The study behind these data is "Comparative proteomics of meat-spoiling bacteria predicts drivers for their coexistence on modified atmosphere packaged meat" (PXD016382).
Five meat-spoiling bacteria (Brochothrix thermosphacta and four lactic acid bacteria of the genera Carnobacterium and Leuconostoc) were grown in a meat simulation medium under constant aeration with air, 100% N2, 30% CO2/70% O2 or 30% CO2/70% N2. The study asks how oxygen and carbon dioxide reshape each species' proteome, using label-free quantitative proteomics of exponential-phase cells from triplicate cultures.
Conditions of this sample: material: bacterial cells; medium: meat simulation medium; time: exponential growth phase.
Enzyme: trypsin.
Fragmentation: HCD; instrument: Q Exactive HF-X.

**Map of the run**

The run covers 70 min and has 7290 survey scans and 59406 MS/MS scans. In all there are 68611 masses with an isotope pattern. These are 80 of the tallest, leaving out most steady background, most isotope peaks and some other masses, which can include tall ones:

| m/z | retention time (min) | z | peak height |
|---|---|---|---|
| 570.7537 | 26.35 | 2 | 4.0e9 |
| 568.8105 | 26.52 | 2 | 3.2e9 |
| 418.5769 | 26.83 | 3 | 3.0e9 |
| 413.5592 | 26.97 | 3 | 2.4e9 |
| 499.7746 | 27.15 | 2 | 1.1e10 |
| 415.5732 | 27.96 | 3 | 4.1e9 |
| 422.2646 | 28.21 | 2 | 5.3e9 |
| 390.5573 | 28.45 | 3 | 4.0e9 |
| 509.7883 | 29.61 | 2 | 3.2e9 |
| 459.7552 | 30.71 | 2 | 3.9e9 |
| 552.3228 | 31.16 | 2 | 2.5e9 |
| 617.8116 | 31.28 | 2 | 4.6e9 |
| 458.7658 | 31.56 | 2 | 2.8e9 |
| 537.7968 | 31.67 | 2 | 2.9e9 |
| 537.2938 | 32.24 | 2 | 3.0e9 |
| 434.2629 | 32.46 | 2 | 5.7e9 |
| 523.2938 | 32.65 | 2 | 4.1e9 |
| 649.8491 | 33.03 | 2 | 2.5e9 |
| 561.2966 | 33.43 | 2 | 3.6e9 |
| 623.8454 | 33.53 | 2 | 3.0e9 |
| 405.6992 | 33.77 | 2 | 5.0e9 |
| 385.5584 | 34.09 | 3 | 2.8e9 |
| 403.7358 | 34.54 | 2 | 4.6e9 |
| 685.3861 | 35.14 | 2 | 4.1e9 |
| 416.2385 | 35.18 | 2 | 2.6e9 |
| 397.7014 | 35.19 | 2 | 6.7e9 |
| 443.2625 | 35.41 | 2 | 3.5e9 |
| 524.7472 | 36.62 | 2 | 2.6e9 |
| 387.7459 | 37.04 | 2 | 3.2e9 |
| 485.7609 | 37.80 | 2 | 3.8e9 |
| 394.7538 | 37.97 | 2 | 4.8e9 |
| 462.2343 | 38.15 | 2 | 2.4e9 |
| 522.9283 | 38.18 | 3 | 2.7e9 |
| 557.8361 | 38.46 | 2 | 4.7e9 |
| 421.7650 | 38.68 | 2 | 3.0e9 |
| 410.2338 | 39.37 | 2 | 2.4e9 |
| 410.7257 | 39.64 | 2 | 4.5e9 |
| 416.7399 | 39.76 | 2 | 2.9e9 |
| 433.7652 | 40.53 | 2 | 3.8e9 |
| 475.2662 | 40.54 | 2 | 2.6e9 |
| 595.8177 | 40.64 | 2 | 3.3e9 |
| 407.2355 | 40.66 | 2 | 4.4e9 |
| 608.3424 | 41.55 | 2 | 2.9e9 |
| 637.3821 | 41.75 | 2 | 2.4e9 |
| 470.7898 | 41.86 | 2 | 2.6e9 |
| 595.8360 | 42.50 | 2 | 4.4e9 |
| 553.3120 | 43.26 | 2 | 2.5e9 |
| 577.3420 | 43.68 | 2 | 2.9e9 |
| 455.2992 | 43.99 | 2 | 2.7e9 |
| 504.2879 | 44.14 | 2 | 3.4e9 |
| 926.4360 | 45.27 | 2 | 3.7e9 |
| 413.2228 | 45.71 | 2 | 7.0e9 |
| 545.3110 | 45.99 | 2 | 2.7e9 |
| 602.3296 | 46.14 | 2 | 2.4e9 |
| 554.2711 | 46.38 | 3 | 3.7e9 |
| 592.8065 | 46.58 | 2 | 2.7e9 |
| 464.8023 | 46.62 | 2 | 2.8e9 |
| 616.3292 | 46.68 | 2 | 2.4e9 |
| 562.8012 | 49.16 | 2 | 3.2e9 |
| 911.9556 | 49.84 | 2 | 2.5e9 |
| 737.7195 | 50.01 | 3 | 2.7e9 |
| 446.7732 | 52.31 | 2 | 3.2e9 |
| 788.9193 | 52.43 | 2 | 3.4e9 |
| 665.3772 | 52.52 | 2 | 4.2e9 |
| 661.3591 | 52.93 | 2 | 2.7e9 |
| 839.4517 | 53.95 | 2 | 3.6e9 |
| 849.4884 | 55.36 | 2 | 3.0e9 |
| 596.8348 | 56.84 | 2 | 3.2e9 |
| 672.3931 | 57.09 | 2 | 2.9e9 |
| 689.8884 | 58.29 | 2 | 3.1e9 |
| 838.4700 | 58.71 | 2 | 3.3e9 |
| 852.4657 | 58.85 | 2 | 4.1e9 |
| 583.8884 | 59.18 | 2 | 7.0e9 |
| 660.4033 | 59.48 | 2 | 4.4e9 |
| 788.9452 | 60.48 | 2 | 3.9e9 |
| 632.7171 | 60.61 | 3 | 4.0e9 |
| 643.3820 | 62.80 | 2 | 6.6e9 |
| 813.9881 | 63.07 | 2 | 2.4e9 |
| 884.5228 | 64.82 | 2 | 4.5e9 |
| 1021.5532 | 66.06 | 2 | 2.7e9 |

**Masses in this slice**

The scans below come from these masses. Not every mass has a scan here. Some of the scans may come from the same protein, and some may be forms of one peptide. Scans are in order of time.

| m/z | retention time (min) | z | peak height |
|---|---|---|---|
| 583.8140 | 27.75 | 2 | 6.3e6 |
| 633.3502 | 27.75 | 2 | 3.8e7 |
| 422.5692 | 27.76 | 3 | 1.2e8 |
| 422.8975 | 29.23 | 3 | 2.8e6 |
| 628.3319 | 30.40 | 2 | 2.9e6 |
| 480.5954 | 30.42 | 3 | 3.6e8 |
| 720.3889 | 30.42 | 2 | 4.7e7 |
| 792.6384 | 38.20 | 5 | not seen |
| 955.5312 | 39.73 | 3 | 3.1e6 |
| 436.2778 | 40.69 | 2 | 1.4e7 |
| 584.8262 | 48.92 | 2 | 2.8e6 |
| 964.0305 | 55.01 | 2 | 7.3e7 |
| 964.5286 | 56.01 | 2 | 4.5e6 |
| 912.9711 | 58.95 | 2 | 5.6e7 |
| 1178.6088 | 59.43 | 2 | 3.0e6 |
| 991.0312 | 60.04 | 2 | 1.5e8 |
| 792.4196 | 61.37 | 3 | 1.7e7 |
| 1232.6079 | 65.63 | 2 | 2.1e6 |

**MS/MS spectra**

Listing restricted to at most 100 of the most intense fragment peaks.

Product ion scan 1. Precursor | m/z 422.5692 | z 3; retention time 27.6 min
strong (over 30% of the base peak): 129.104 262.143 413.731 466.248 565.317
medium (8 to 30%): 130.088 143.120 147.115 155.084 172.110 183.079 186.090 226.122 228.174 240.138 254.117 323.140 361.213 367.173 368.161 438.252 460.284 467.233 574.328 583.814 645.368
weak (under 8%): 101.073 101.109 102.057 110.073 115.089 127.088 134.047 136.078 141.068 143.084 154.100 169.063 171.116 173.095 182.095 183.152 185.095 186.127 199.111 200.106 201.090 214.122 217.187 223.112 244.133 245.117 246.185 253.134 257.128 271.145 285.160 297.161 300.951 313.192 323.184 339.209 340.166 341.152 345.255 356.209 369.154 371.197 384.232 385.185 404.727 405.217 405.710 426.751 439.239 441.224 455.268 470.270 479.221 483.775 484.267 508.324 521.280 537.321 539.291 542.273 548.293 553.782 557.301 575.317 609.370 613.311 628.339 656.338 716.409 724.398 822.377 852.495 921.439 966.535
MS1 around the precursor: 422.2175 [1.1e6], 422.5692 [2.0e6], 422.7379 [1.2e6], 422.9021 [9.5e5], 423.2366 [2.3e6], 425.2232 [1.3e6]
Assignment: VAENKDTYVVK
P(correct): 90%
Alternative assignments: none found
Protein: Endopeptidase p60 (CNY62_03815, A0A1D2L2U8)
Assignments:
imm K: 101.109
imm E: 102.057
y1-H2O: 129.104
y1-NH3: 130.088
imm Y: 136.078
a2: 143.120
y1: 147.115
b2: 171.116
y2-H2O: 228.174
y2: 246.185
y3: 345.255
y7++: 426.751
y8++: 483.775
y4: 508.324
y9-H2O++: 539.291
y9++: 548.293
y10++: 583.814
y5: 609.370
y6: 724.398
y7: 852.495
b8: 921.439
y8: 966.535

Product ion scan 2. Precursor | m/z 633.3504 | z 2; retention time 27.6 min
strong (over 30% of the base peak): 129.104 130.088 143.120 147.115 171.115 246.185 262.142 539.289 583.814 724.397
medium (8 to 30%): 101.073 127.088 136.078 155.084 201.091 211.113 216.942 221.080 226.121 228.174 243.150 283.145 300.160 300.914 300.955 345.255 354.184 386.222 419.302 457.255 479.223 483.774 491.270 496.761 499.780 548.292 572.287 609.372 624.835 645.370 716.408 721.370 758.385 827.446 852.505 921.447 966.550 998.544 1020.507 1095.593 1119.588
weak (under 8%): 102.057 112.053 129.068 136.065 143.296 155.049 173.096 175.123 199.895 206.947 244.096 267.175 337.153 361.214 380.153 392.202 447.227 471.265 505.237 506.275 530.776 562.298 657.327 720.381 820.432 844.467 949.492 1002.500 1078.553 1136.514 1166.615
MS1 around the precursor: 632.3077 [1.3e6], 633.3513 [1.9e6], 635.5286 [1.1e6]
The same neutral mass as scan 1, in a different charge state and at about the same time. Recurring here: that scan's y3, y5, y6, y7, y8, y8++, y9++ and y10++.
Assignment: VAENKDTYVVK
P(correct): 99%
Alternative assignments: none found
Protein: Endopeptidase p60 (CNY62_03815, A0A1D2L2U8)
Assignments:
imm E: 102.057
y1-H2O: 129.104
y1-NH3: 130.088
imm Y: 136.078
a2: 143.120
y1: 147.115
b2: 171.115
internal AE-CO: 173.096
internal AE: 201.091
y2-H2O: 228.174
internal NK: 243.150
internal EN: 244.096
y2: 246.185
b3: 300.160
y3: 345.255
y6-NH3++: 354.184
internal DTY: 380.153
internal DTYV: 479.223
y8++: 483.774
y9-H2O++: 539.289
y9++: 548.292
y10++: 583.814
y5: 609.372
precursor-NH3++: 624.835
b6: 657.327
y6: 724.397
b7: 758.385
y7: 852.505
b8: 921.447
y8: 966.550
b9-H2O: 1002.500
b9: 1020.507
y9-NH3: 1078.553
y9: 1095.593
b10: 1119.588
y10: 1166.615

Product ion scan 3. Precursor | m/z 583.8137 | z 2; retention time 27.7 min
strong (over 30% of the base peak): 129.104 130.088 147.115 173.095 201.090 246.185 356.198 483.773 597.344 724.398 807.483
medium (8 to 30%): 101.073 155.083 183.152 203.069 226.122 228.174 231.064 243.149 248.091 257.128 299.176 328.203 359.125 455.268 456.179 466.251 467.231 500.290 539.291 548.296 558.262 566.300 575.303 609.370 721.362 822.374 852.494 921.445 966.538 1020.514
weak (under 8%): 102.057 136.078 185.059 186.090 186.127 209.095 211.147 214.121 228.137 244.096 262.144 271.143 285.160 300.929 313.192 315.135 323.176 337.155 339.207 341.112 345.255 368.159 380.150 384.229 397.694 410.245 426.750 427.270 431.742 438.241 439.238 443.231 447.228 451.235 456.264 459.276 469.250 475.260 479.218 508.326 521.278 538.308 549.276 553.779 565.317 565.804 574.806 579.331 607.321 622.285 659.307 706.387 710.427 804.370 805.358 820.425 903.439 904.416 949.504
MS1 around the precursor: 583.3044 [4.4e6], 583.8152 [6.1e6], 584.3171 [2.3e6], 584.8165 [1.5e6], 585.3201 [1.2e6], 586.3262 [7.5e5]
Against scan 1, this peptide measures about 99.07 Da lighter. The two peak together, so the shorter may have broken off the longer in the ion source. Shared peaks include scan 1's y3, y5, y6, y7, y7++, y8, y8++ and y9++. Shifted by that mass: that scan's b8 to 822.374 (b7 here).
Assignment: AENKDTYVVK
P(correct): 99%
Alternative assignments: none found
Protein: Endopeptidase p60 (CNY62_03815, A0A1D2L2U8)
Assignments:
imm E: 102.057
y1-H2O: 129.104
y1-NH3: 130.088
imm Y: 136.078
y1: 147.115
a2: 173.095
b2: 201.090
y2-H2O: 228.174
internal NK: 243.149
internal EN: 244.096
y2: 246.185
b3: 315.135
y3: 345.255
internal DTY: 380.150
y7++: 426.750
b4: 443.231
y8-NH3++: 475.260
internal DTYV: 479.218
y8++: 483.773
y9-H2O++: 539.291
y9++: 548.296
b5: 558.262
precursor-H2O++: 574.806
precursor-NH3++: 575.303
y5: 609.370
b6: 659.307
y6-H2O: 706.387
y6: 724.398
b7-H2O: 804.370
b7: 822.374
y7: 852.494
b8-H2O: 903.439
b8-NH3: 904.416
b8: 921.445
y8-NH3: 949.504
y8: 966.538
b9: 1020.514

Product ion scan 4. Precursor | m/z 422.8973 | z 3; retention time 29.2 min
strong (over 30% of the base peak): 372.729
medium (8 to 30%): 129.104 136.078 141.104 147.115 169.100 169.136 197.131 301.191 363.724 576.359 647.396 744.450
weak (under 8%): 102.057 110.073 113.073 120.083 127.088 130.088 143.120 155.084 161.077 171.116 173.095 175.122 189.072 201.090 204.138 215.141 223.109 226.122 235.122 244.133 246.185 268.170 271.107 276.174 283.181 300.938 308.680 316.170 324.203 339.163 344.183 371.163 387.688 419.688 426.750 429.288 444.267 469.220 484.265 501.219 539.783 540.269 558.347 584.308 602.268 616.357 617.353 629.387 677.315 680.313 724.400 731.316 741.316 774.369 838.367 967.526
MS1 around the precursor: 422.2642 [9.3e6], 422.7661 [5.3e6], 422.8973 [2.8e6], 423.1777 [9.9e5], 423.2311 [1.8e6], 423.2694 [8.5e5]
Relative to scan 2, this peptide measures about 0.98 Da heavier. Shared peaks include that scan's b2, y1, y2 and y6. Moved by the same mass, divided by the ion's charge: that scan's y8 to 967.526, y8++ to 484.265, y10++ to 584.308.
Assignment: VAEN[Deamidated]KDTYVVK
P(correct): 90%
Alternative assignments: none found
Protein: Endopeptidase p60 (CNY62_03815, A0A1D2L2U8)
Assignments:
imm E: 102.057
y1-H2O: 129.104
y1-NH3: 130.088
imm Y: 136.078
a2: 143.120
y1: 147.115
b2: 171.116
y2: 246.185
y7++: 426.750
y8++: 484.265
y9-H2O++: 539.783
y9-NH3++: 540.269
y10++: 584.308
y6: 724.400
y8: 967.526

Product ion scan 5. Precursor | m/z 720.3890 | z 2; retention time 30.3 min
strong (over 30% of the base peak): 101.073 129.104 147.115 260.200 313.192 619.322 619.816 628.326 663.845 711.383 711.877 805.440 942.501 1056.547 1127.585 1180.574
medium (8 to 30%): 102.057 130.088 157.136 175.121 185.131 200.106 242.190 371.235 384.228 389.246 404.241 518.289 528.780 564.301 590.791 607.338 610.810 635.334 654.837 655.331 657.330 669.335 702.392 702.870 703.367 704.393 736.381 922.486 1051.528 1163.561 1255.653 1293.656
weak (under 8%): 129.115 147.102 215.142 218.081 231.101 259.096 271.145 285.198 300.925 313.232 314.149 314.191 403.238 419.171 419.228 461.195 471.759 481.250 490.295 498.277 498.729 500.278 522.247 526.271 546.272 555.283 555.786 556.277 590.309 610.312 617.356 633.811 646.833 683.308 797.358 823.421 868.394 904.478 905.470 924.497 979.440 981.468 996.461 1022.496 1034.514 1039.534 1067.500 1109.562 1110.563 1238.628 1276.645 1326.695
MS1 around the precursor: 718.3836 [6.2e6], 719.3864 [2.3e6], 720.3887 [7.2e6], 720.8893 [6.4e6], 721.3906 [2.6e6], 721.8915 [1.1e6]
Assignment: IAQANHTSVEELK
P(correct): 99%
Alternative assignments: none found
Protein: Endopeptidase p60 (CNY62_03815, A0A1D2L2U8)
Assignments:
imm Q: 101.073
imm E: 102.057
y1-H2O: 129.104
y1-NH3: 130.088
y1: 147.115
a2: 157.136
b2: 185.131
internal AQ: 200.106
internal EE-CO: 231.101
y2-H2O: 242.190
internal EE: 259.096
y2: 260.200
internal AQA: 271.145
a3: 285.198
b3: 313.192
internal QAN: 314.149
y3-H2O: 371.235
b4: 384.228
y3: 389.246
y8++: 471.759
b5-NH3: 481.250
b5: 498.277
y4-H2O: 500.278
y4: 518.289
b10++: 526.271
y9++: 528.780
y10-NH3++: 555.786
y10++: 564.301
b11++: 590.791
a6: 607.338
y5: 617.356
y11-H2O++: 619.322
y11-NH3++: 619.816
y11++: 628.326
b6: 635.334
y12-H2O++: 654.837
y12-NH3++: 655.331
y12++: 663.845
y6: 704.393
precursor-H2O++: 711.383
precursor-NH3++: 711.877
b7: 736.381
y7: 805.440
b8: 823.421
b9-H2O: 904.478
b9: 922.486
y8-H2O: 924.497
y8: 942.501
b10-NH3: 1034.514
b10: 1051.528
y9: 1056.547
y10-NH3: 1110.563
y10: 1127.585
b11: 1180.574
y11-NH3: 1238.628
y11: 1255.653
b12-NH3: 1276.645
b12: 1293.656
y12: 1326.695

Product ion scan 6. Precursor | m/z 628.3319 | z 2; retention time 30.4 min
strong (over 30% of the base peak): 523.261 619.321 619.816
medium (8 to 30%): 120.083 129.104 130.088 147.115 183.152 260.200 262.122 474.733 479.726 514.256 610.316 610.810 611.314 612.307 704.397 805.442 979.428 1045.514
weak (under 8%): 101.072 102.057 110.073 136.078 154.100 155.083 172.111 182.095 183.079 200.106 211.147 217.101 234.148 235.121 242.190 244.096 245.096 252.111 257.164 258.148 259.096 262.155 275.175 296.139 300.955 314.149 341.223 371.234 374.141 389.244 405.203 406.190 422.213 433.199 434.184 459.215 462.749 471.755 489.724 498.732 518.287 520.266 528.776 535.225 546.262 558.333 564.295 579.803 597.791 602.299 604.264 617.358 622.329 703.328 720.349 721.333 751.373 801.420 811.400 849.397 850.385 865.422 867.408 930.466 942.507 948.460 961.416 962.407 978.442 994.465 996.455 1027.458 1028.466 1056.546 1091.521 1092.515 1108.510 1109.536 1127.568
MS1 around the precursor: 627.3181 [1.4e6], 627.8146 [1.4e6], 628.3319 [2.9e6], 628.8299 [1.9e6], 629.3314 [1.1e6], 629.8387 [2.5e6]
Against scan 5, this peptide measures about 184.11 Da lighter. Recurring here: scan 5's y5, y6, y7, y8, y8++, y9, y9++ and y10++. Moved by the same mass, divided by the ion's charge: scan 5's b10 to 867.408 (b8 here), b11 to 996.455 (b9 here), b11++ to 498.732 (b9++ here), b12 to 1109.536 (b10 here).
Assignment: QANHTSVEELK
P(correct): 90%
Alternative assignments: none found
Protein: Endopeptidase p60 (CNY62_03815, A0A1D2L2U8)
Assignments:
a1: 101.072
imm E: 102.057
imm H: 110.073
y1-H2O: 129.104
y1-NH3: 130.088
y1: 147.115
a2: 172.111
b2-H2O: 182.095
b2-NH3: 183.079
b2: 200.106
y2-H2O: 242.190
internal NH: 252.111
internal EE: 259.096
y2: 260.200
b3-H2O: 296.139
b3: 314.149
y3-H2O: 371.234
y3: 389.244
b4-H2O: 433.199
b4-NH3: 434.184
y8-H2O++: 462.749
y8++: 471.755
b9-H2O++: 489.724
b9++: 498.732
y4: 518.287
y9-NH3++: 520.266
y9++: 528.776
b10-H2O++: 546.262
y10++: 564.295
y5: 617.358
precursor-H2O++: 619.321
precursor-NH3++: 619.816
y6: 704.397
b7-H2O: 720.349
b7-NH3: 721.333
y7: 805.442
b8-H2O: 849.397
b8-NH3: 850.385
b8: 867.408
y8: 942.507
b9-H2O: 978.442
b9-NH3: 979.428
b9: 996.455
y9: 1056.546
b10-H2O: 1091.521
b10-NH3: 1092.515
b10: 1109.536

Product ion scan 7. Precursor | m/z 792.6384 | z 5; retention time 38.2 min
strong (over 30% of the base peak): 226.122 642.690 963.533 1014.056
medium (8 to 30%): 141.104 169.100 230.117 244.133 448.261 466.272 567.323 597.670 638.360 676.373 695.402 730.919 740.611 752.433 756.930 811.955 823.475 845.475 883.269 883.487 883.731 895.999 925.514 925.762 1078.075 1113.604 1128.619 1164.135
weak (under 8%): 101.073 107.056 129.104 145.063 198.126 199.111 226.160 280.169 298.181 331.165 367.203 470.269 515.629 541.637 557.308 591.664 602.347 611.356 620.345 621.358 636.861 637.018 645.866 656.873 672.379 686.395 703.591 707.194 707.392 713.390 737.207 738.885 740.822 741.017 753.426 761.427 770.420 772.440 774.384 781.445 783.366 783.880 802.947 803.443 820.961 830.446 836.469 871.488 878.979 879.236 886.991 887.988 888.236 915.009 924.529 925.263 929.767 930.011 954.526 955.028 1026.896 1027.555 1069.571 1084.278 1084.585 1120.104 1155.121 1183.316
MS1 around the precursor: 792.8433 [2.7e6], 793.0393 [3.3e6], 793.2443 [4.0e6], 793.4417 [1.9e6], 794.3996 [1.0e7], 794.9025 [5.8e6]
Assignment: GSVPAPTVTAPKPTQTVATQTPSTQTVAKPSVSASTHTVK
P(correct): 90%
Alternative assignments: none found
Protein: Endopeptidase p60 (CNY62_03815, A0A1D2L2U8)
Assignments:
imm Q: 101.073
y1-H2O: 129.104
internal PA-CO: 141.104
b2: 145.063
internal PA: 169.100
internal PT: 199.111
b3-H2O: 226.122
internal PK: 226.160
internal TQ: 230.117
b3: 244.133
internal PTV-H2O: 280.169
internal PTV: 298.181
internal TQT: 331.165
internal PAPT: 367.203
internal PAPTV: 466.272
internal PTVTA: 470.269
y11++: 557.308
internal PAPTVT: 567.323
b13++: 602.347
y12++: 621.358
y19+++: 642.690
y13++: 656.873
y6: 672.379
y20+++: 676.373
y15++: 756.930
y16-H2O++: 811.955
y16++: 820.961
y8: 830.446
y17++: 871.488
y18++: 915.009
y19-H2O++: 954.526
y19-NH3++: 955.028
y19++: 963.533
y20++: 1014.056
y30+++: 1026.896
y21-NH3++: 1069.571
y21++: 1078.075
y11: 1113.604
y22-NH3++: 1120.104
y22++: 1128.619
y23-H2O++: 1155.121
y23++: 1164.135
y35+++: 1183.316

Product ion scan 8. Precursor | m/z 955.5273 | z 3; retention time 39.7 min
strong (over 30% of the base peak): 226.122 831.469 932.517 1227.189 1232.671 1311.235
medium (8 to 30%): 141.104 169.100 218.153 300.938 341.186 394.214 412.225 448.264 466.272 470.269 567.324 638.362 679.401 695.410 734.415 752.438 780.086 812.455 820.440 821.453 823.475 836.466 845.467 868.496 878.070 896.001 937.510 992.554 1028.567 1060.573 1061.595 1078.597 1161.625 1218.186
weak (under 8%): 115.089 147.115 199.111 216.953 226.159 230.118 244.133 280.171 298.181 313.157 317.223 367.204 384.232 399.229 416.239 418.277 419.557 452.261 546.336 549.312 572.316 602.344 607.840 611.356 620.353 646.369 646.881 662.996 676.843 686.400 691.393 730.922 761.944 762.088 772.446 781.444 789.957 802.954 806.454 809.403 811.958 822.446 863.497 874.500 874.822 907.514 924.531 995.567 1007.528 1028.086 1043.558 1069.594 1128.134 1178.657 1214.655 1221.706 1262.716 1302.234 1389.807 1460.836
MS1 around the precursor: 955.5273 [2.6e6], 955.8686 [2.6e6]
Compared with scan 7, this peptide measures about 1094.60 Da lighter. Shared peaks include scan 7's b3 and b13++. Shifted by that mass, divided by the ion's charge: scan 7's y19++ to 416.239 (y8++ here).
Assignment: GSVPAPTVTAPKPTQTVATQTPSTQTVAK
P(correct): 99%
Alternative assignments: none found
Protein: Endopeptidase p60 (CNY62_03815, A0A1D2L2U8)
Assignments:
internal PA-CO: 141.104
y1: 147.115
internal PA: 169.100
internal PT: 199.111
y2: 218.153
b3-H2O: 226.122
internal PK: 226.159
internal TQ: 230.118
b3: 244.133
internal PTV-H2O: 280.171
internal PTV: 298.181
y3: 317.223
b4: 341.186
internal PAPT: 367.204
a5: 384.232
b5-H2O: 394.214
internal PTVT: 399.229
b5: 412.225
y8++: 416.239
y4: 418.277
internal PAPTV: 466.272
internal PTVTA: 470.269
y5: 546.336
internal PAPTVT: 567.324
y11-H2O++: 572.316
b13++: 602.344
b8-H2O: 691.393
y7: 734.415
y16-H2O++: 822.446
y8: 831.469
y27+++: 907.514
y9: 932.517
y19++: 992.554
y10-NH3: 1043.558
y10: 1060.573
y21-H2O++: 1069.594
y21++: 1078.597
y22++: 1128.134
y11: 1161.625
y23++: 1178.657
y12-H2O: 1214.655
y24-H2O++: 1218.186
y24++: 1227.189
y12: 1232.671
y25++: 1262.716
y26-H2O++: 1302.234
y26++: 1311.235

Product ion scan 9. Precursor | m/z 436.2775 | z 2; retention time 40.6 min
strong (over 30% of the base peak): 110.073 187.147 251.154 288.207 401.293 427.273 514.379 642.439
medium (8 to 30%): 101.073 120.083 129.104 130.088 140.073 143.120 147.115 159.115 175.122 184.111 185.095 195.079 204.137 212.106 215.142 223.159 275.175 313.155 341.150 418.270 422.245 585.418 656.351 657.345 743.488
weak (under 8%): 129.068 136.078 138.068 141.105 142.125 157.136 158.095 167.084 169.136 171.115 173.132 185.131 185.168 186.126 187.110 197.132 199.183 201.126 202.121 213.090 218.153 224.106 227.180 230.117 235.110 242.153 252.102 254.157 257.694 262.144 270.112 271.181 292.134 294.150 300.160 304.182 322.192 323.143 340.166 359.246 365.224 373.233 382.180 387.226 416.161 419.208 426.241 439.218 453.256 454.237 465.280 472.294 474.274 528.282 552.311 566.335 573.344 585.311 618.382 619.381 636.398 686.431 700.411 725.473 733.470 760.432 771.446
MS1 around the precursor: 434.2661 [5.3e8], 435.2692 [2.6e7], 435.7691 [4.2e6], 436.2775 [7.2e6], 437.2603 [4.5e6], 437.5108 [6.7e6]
Assignment: QTGALILR
P(correct): 99%
Alternative assignments: none found
Protein: D-amino acid oxidase (dadA, A0A2X0QJ37)
Assignments:
a1: 101.073
y1-NH3: 158.095
y1: 175.122
a2: 202.121
b2-H2O: 212.106
b2-NH3: 213.090
b2: 230.117
internal GAL: 242.153
y4++: 257.694
b3-NH3: 270.112
y2-NH3: 271.181
y2: 288.207
b4-H2O: 340.166
b4-NH3: 341.150
y3: 401.293
precursor-H2O++: 427.273
b5-H2O: 453.256
b5-NH3: 454.237
y4: 514.379
b6-H2O: 566.335
y5: 585.418
y6: 642.439
y7-H2O: 725.473
y7: 743.488

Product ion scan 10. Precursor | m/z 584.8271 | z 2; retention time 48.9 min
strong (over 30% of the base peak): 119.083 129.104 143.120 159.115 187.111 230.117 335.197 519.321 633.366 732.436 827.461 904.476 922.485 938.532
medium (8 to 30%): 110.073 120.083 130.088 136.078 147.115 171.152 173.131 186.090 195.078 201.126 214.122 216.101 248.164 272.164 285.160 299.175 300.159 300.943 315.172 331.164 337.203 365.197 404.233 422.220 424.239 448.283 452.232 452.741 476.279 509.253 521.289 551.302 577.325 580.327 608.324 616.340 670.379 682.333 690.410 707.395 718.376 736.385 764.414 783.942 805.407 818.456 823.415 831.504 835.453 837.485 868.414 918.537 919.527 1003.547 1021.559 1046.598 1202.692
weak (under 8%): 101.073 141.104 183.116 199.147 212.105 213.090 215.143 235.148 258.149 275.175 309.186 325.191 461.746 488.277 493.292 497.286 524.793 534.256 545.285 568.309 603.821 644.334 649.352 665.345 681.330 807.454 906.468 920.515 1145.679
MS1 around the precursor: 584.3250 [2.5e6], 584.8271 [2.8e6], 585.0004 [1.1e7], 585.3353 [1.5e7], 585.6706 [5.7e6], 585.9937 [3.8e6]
Assignment: TQTFLTSLEK selected as M+1
P(correct): 90%
Alternative assignments: none found
Protein: Sigma-70 family RNA polymerase sigma factor (CNY62_02510, A0A1D2K9C3)
Assignments:
imm Q: 101.073
imm F: 120.083
y1-H2O: 129.104
y1-NH3: 130.088
y1: 147.115
b2-H2O: 212.105
b2-NH3: 213.090
b2: 230.117
y2-H2O: 258.149
b3: 331.164
y4: 476.279
y9-H2O++: 524.793
y5: 577.325
y6: 690.410
y7: 837.485
y8-H2O: 920.515
y8: 938.532

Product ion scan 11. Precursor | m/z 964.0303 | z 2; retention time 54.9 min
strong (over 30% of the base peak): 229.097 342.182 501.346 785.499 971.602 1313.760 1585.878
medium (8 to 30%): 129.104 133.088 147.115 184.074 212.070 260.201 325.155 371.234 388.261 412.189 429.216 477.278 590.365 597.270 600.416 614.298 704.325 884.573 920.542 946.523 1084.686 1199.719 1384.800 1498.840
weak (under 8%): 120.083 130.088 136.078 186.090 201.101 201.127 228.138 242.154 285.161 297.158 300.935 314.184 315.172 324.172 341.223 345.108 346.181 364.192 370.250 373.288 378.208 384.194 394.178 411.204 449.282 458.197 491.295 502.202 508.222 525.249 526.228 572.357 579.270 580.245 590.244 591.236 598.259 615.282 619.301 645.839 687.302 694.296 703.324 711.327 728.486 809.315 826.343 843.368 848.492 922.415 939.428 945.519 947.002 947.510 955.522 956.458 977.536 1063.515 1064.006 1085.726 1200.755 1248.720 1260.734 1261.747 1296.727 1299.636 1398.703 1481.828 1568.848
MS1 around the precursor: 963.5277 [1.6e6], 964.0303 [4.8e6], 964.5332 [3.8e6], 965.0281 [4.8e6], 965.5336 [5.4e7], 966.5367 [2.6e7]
Assignment: NNLSNANDLSVGQVLQLK
P(correct): 99%
Alternative assignments: none found
Protein: Endopeptidase p60 (CNY62_03815, A0A1D2L2U8)
Assignments:
y1-H2O: 129.104
y1-NH3: 130.088
y1: 147.115
internal NA: 186.090
a2: 201.101
internal LS: 201.127
b2-NH3: 212.070
internal NL: 228.138
b2: 229.097
internal LQ: 242.154
y2: 260.201
internal VGQ: 285.161
internal NLS-H2O: 297.158
a3: 314.184
internal NLS: 315.172
b3-H2O: 324.172
b3-NH3: 325.155
internal QVL: 341.223
b3: 342.182
y3-H2O: 370.250
y3-NH3: 371.234
y3: 388.261
b4-H2O: 411.204
b4-NH3: 412.189
b4: 429.216
y4: 501.346
b5-H2O: 525.249
b5-NH3: 526.228
b6-NH3: 597.270
y5: 600.416
b6: 614.298
y7: 785.499
b8-NH3: 826.343
b8: 843.368
y8: 884.573
b9-NH3: 939.428
precursor-NH3++: 955.522
b9: 956.458
y9: 971.602
y10: 1084.686
y11: 1199.719
y12-NH3: 1296.727
y12: 1313.760
y13: 1384.800
y14-NH3: 1481.828
y14: 1498.840
y15-NH3: 1568.848
y15: 1585.878

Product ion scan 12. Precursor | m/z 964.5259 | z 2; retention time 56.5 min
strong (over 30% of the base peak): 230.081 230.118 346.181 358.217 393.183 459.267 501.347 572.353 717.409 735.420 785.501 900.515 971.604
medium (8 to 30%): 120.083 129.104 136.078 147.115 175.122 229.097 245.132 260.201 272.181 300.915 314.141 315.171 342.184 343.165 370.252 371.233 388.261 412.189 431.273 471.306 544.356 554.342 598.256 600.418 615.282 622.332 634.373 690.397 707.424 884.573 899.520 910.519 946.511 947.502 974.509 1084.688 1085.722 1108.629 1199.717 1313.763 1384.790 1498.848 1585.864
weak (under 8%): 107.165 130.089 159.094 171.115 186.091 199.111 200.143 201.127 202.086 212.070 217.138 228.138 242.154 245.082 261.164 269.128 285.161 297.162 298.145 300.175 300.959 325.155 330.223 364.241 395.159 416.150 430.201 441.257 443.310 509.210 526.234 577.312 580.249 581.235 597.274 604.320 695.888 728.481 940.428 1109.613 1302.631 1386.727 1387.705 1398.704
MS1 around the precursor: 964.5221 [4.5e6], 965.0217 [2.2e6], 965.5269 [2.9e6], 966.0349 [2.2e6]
Relative to scan 11, this peptide measures about 0.99 Da heavier. Recurring here: scan 11's y8, y9, y10, y11, y12, y13, y14 and y15. Shifted by that mass: that scan's b2 to 230.081, b3 to 343.165, b4 to 430.201, b6 to 615.282.
Assignment: NN[Deamidated]LSNANDLSVGQVLQLK
P(correct): 65%
Alternative assignments: N[Deamidated]NLSNANDLSVGQVLQLK (35%)
The site of the modification is ambiguous.
Protein: Endopeptidase p60 (CNY62_03815, A0A1D2L2U8)
Assignments for the leading candidate:
y1-H2O: 129.104
y1-NH3: 130.089
y1: 147.115
a2: 202.086
b2-H2O: 212.070
b2: 230.081
y2: 260.201
internal VGQ: 285.161
a3: 315.171
b3-H2O: 325.155
b3: 343.165
y3-H2O: 370.252
y3-NH3: 371.233
y3: 388.261
b4-H2O: 412.189
b4: 430.201
y4: 501.347
b5-H2O: 526.234
b6-H2O: 597.274
b6-NH3: 598.256
y5: 600.418
b6: 615.282
y6: 728.481
y7: 785.501
y8: 884.573
y9: 971.604
y10: 1084.688
y11: 1199.717
y12: 1313.763
y13: 1384.790
y14: 1498.848
y15: 1585.864

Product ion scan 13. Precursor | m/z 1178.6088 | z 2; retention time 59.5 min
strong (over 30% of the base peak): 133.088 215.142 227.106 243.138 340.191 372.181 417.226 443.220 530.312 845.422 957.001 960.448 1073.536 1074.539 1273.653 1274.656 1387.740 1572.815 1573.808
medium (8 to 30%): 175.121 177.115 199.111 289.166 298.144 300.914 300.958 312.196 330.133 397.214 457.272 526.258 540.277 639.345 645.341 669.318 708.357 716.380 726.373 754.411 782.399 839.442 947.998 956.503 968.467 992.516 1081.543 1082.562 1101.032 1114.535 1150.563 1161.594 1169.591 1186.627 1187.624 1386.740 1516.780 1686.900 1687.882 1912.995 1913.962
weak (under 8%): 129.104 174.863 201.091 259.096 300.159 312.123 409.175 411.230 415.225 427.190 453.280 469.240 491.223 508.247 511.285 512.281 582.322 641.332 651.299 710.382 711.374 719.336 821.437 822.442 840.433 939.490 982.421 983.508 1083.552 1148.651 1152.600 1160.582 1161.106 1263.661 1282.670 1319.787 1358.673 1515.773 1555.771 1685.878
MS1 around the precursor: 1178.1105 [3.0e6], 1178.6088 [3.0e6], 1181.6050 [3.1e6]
Assignment: LEEAPEIGELSILDEADIQNR selected as M+2
P(correct): 99%
Alternative assignments: none found
Protein: D-amino acid oxidase (dadA, A0A2X0QJ37)
Assignments:
y1: 175.121
internal PE-CO: 199.111
internal EA: 201.091
a2: 215.142
internal PE: 227.106
b2: 243.138
internal EE: 259.096
y2: 289.166
internal EAP: 298.144
internal EIG: 300.159
internal EEA-H2O: 312.123
internal EEA: 330.133
internal PEI: 340.191
b3: 372.181
internal PEIG: 397.214
internal APEI: 411.230
a4: 415.225
y3: 417.226
internal EEAP: 427.190
b4: 443.220
a5: 512.281
internal PEIGE: 526.258
y4: 530.312
b5: 540.277
internal PEIGEL: 639.345
y5: 645.341
b6-H2O: 651.299
b6: 669.318
y6: 716.380
a7: 754.411
b7: 782.399
y7: 845.422
y17-NH3++: 947.998
y17++: 956.503
y17++ M+1: 957.001
y8: 960.448
b9: 968.467
y18-NH3++: 983.508
y9: 1073.536
y9 M+1: 1074.539
b10: 1081.543
y10-NH3: 1169.591
y10: 1186.627
y10 M+1: 1187.624
b12-H2O: 1263.661
y11: 1273.653
y11 M+1: 1274.656
y12: 1386.740
y12 M+1: 1387.740
y13: 1515.773
y13 M+1: 1516.780
y14-NH3: 1555.771
y14: 1572.815
y14 M+1: 1573.808
y15: 1685.878

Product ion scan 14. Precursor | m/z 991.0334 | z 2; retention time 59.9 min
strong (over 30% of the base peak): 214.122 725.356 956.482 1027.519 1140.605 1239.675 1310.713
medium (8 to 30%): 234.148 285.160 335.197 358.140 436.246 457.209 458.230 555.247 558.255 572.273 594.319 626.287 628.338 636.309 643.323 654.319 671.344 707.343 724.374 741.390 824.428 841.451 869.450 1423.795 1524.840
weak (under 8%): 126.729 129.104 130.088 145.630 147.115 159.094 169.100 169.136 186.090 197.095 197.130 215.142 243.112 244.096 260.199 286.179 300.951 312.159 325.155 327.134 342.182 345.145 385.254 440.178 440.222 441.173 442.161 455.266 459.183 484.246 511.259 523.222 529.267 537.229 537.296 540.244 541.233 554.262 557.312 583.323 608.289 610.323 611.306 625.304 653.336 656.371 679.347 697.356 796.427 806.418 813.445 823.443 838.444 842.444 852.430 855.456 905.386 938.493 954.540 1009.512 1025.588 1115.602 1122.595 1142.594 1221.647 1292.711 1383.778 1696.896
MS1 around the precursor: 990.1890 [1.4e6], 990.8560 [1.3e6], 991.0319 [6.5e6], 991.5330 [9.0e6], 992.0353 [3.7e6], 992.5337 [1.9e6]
Assignment: VNAGDTLAVIASQFGTTTSK
P(correct): 98%
Alternative assignments: none found
Protein: Endopeptidase p60 (CNY62_03815, A0A1D2L2U8)
Assignments:
y1-H2O: 129.104
y1-NH3: 130.088
y1: 147.115
internal NA: 186.090
b2-NH3: 197.095
internal TL-H2O: 197.130
b2: 214.122
internal TL: 215.142
y2: 234.148
internal NAG: 243.112
internal AGD: 244.096
b3: 285.160
internal TLA: 286.179
b4-NH3: 325.155
y3: 335.197
b4: 342.182
internal AGDT: 345.145
internal NAGD: 358.140
y4: 436.246
b5: 457.209
y5: 537.296
b6-H2O: 540.244
b6-NH3: 541.233
b6: 558.255
y6: 594.319
b7-H2O: 653.336
b7-NH3: 654.319
b7: 671.344
b8-H2O: 724.374
b8-NH3: 725.356
y7: 741.390
b9-H2O: 823.443
b9-NH3: 824.428
b9: 841.451
y8: 869.450
b10: 954.540
y9: 956.482
y10-H2O: 1009.512
y10: 1027.519
y11-H2O: 1122.595
y11: 1140.605
y12: 1239.675
y13-H2O: 1292.711
y13: 1310.713
y14: 1423.795
y15: 1524.840
y17: 1696.896

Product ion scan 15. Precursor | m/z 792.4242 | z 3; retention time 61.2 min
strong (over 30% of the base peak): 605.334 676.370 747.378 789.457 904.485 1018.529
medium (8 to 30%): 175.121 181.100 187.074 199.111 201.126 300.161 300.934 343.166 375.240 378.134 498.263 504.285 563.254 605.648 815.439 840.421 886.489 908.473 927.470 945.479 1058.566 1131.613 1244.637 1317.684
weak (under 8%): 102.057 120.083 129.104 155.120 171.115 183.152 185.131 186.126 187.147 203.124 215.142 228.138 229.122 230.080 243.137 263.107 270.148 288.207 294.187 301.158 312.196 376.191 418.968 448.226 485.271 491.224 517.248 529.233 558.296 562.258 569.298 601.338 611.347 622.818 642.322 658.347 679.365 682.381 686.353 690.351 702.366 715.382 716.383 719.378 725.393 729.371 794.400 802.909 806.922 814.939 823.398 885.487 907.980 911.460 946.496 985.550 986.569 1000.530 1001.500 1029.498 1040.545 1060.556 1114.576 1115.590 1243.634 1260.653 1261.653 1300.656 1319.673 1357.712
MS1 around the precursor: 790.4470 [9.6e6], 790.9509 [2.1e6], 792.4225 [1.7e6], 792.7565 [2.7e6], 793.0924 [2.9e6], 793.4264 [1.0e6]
Assignment: GKDFDLAPTIGELNDIATESLR
P(correct): 90%
Alternative assignments: none found
Protein: D-amino acid oxidase (dadA, A0A2X0QJ37)
Assignments:
imm E: 102.057
imm F: 120.083
internal IG: 171.115
y1: 175.121
internal PT-H2O: 181.100
internal LA: 185.131
b2: 186.126
internal GE: 187.074
internal TI-CO: 187.147
internal PT: 199.111
internal SL: 201.126
internal TI: 215.142
internal LN: 228.138
internal DL: 229.122
internal ND: 230.080
internal EL: 243.137
internal DF: 263.107
internal APT: 270.148
y2: 288.207
internal PTI-H2O: 294.187
internal DLA: 300.161
b3: 301.158
internal PTI: 312.196
internal LND: 343.166
y3: 375.240
internal FDL: 376.191
internal DFD: 378.134
b4: 448.226
internal PTIGE: 498.263
y4: 504.285
b11++: 558.296
b5: 563.254
y5: 605.334
internal PTIGEL: 611.347
b12++: 622.818
y6: 676.370
b13++: 679.365
a7: 719.378
b7-H2O: 729.371
b7: 747.378
y7: 789.457
y15++: 814.939
y8: 904.485
b9-H2O: 927.470
b9: 945.479
y9-NH3: 1001.500
y9: 1018.529
b10: 1058.566
b11: 1115.590
y10: 1131.613
y11-NH3: 1243.634
b12: 1244.637
y11: 1260.653
y11 M+1: 1261.653
y12-NH3: 1300.656
y12: 1317.684
b13: 1357.712

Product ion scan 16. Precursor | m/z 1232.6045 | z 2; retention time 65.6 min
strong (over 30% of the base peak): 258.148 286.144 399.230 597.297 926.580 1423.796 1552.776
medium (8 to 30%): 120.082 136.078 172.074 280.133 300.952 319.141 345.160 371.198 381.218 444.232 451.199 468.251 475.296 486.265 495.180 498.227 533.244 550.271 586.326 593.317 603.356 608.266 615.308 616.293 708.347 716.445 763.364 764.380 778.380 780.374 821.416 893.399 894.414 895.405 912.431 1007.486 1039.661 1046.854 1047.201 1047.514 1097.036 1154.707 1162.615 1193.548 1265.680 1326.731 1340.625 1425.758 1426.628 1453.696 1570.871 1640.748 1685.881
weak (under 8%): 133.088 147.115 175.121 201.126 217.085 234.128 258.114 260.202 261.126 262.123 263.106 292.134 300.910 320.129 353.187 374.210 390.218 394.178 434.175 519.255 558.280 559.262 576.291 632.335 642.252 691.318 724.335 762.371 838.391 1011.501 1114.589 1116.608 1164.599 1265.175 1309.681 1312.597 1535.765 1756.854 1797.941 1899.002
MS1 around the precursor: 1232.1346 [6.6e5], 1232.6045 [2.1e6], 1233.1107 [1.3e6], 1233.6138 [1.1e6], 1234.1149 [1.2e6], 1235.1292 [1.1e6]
Assignment: IDNIHGNGWGEFLVGFGTVGNFN
P(correct): 99%
Alternative assignments: none found
Protein: Endopeptidase p60 (CNY62_03815, A0A1D2L2U8)
Assignments:
imm F: 120.082
a2: 201.126
internal GTV: 258.148
y2-H2O: 262.123
y2-NH3: 263.106
y2: 280.133
y3: 394.178
y4-NH3: 434.175
y4: 451.199
y5-NH3: 533.244
y5: 550.271
b5-NH3: 576.291
b5: 593.317
y7-NH3: 691.318
y7: 708.347
b7: 764.380
y8-NH3: 838.391
y9-H2O: 894.414
y9-NH3: 895.405
y9: 912.431
b9: 1007.486
y10: 1011.501
b11: 1193.548
b12: 1340.625
b13: 1453.696
b14-NH3: 1535.765
b14: 1552.776
b16: 1756.854

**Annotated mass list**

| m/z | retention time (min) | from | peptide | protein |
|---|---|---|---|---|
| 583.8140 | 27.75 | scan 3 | AENKDTYVVK | Endopeptidase p60 (A0A1D2L2U8) |
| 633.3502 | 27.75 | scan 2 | VAENKDTYVVK | Endopeptidase p60 (A0A1D2L2U8) |
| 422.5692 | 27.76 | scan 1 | VAENKDTYVVK | Endopeptidase p60 (A0A1D2L2U8) |
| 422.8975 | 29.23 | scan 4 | VAEN[Deamidated]KDTYVVK | Endopeptidase p60 (A0A1D2L2U8) |
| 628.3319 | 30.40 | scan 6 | QANHTSVEELK | Endopeptidase p60 (A0A1D2L2U8) |
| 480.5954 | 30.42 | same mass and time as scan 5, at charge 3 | IAQANHTSVEELK | Endopeptidase p60 (A0A1D2L2U8) |
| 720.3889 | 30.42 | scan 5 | IAQANHTSVEELK | Endopeptidase p60 (A0A1D2L2U8) |
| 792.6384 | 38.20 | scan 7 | GSVPAPTVTAPKPTQTVATQTPSTQTVAKPSVSASTHTVK | Endopeptidase p60 (A0A1D2L2U8) |
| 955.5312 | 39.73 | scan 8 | GSVPAPTVTAPKPTQTVATQTPSTQTVAK | Endopeptidase p60 (A0A1D2L2U8) |
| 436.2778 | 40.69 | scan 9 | QTGALILR | dadA |
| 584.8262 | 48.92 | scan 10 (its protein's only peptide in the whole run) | TQTFLTSLEK selected as M+1 | Sigma-70 family RNA polymerase sigma factor (A0A1D2K9C3) (rests on one peptide) |
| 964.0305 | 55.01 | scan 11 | NNLSNANDLSVGQVLQLK | Endopeptidase p60 (A0A1D2L2U8) |
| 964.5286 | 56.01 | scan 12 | NN[Deamidated]LSNANDLSVGQVLQLK (site uncertain) | Endopeptidase p60 (A0A1D2L2U8) |
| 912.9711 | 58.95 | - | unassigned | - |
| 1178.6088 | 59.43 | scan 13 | LEEAPEIGELSILDEADIQNR selected as M+2 | dadA |
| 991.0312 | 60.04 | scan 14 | VNAGDTLAVIASQFGTTTSK | Endopeptidase p60 (A0A1D2L2U8) |
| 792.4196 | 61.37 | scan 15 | GKDFDLAPTIGELNDIATESLR | dadA |
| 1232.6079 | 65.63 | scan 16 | IDNIHGNGWGEFLVGFGTVGNFN | Endopeptidase p60 (A0A1D2L2U8) |

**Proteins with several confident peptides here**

- Scans 1, 2, 3, 4, 5, 6, 7, 8, 11, 12, 14 and 16: 9 peptides of Endopeptidase p60 (CNY62_03815, A0A1D2L2U8). These scans cover residues 71-81, 89-101, 313-332, 355-394, 417-434 and 571-593 of its 593 residues.
- Scans 9, 13 and 15: 3 peptides of D-amino acid oxidase (dadA, A0A2X0QJ37). These scans cover residues 88-95, 112-132 and 266-287 of its 371 residues.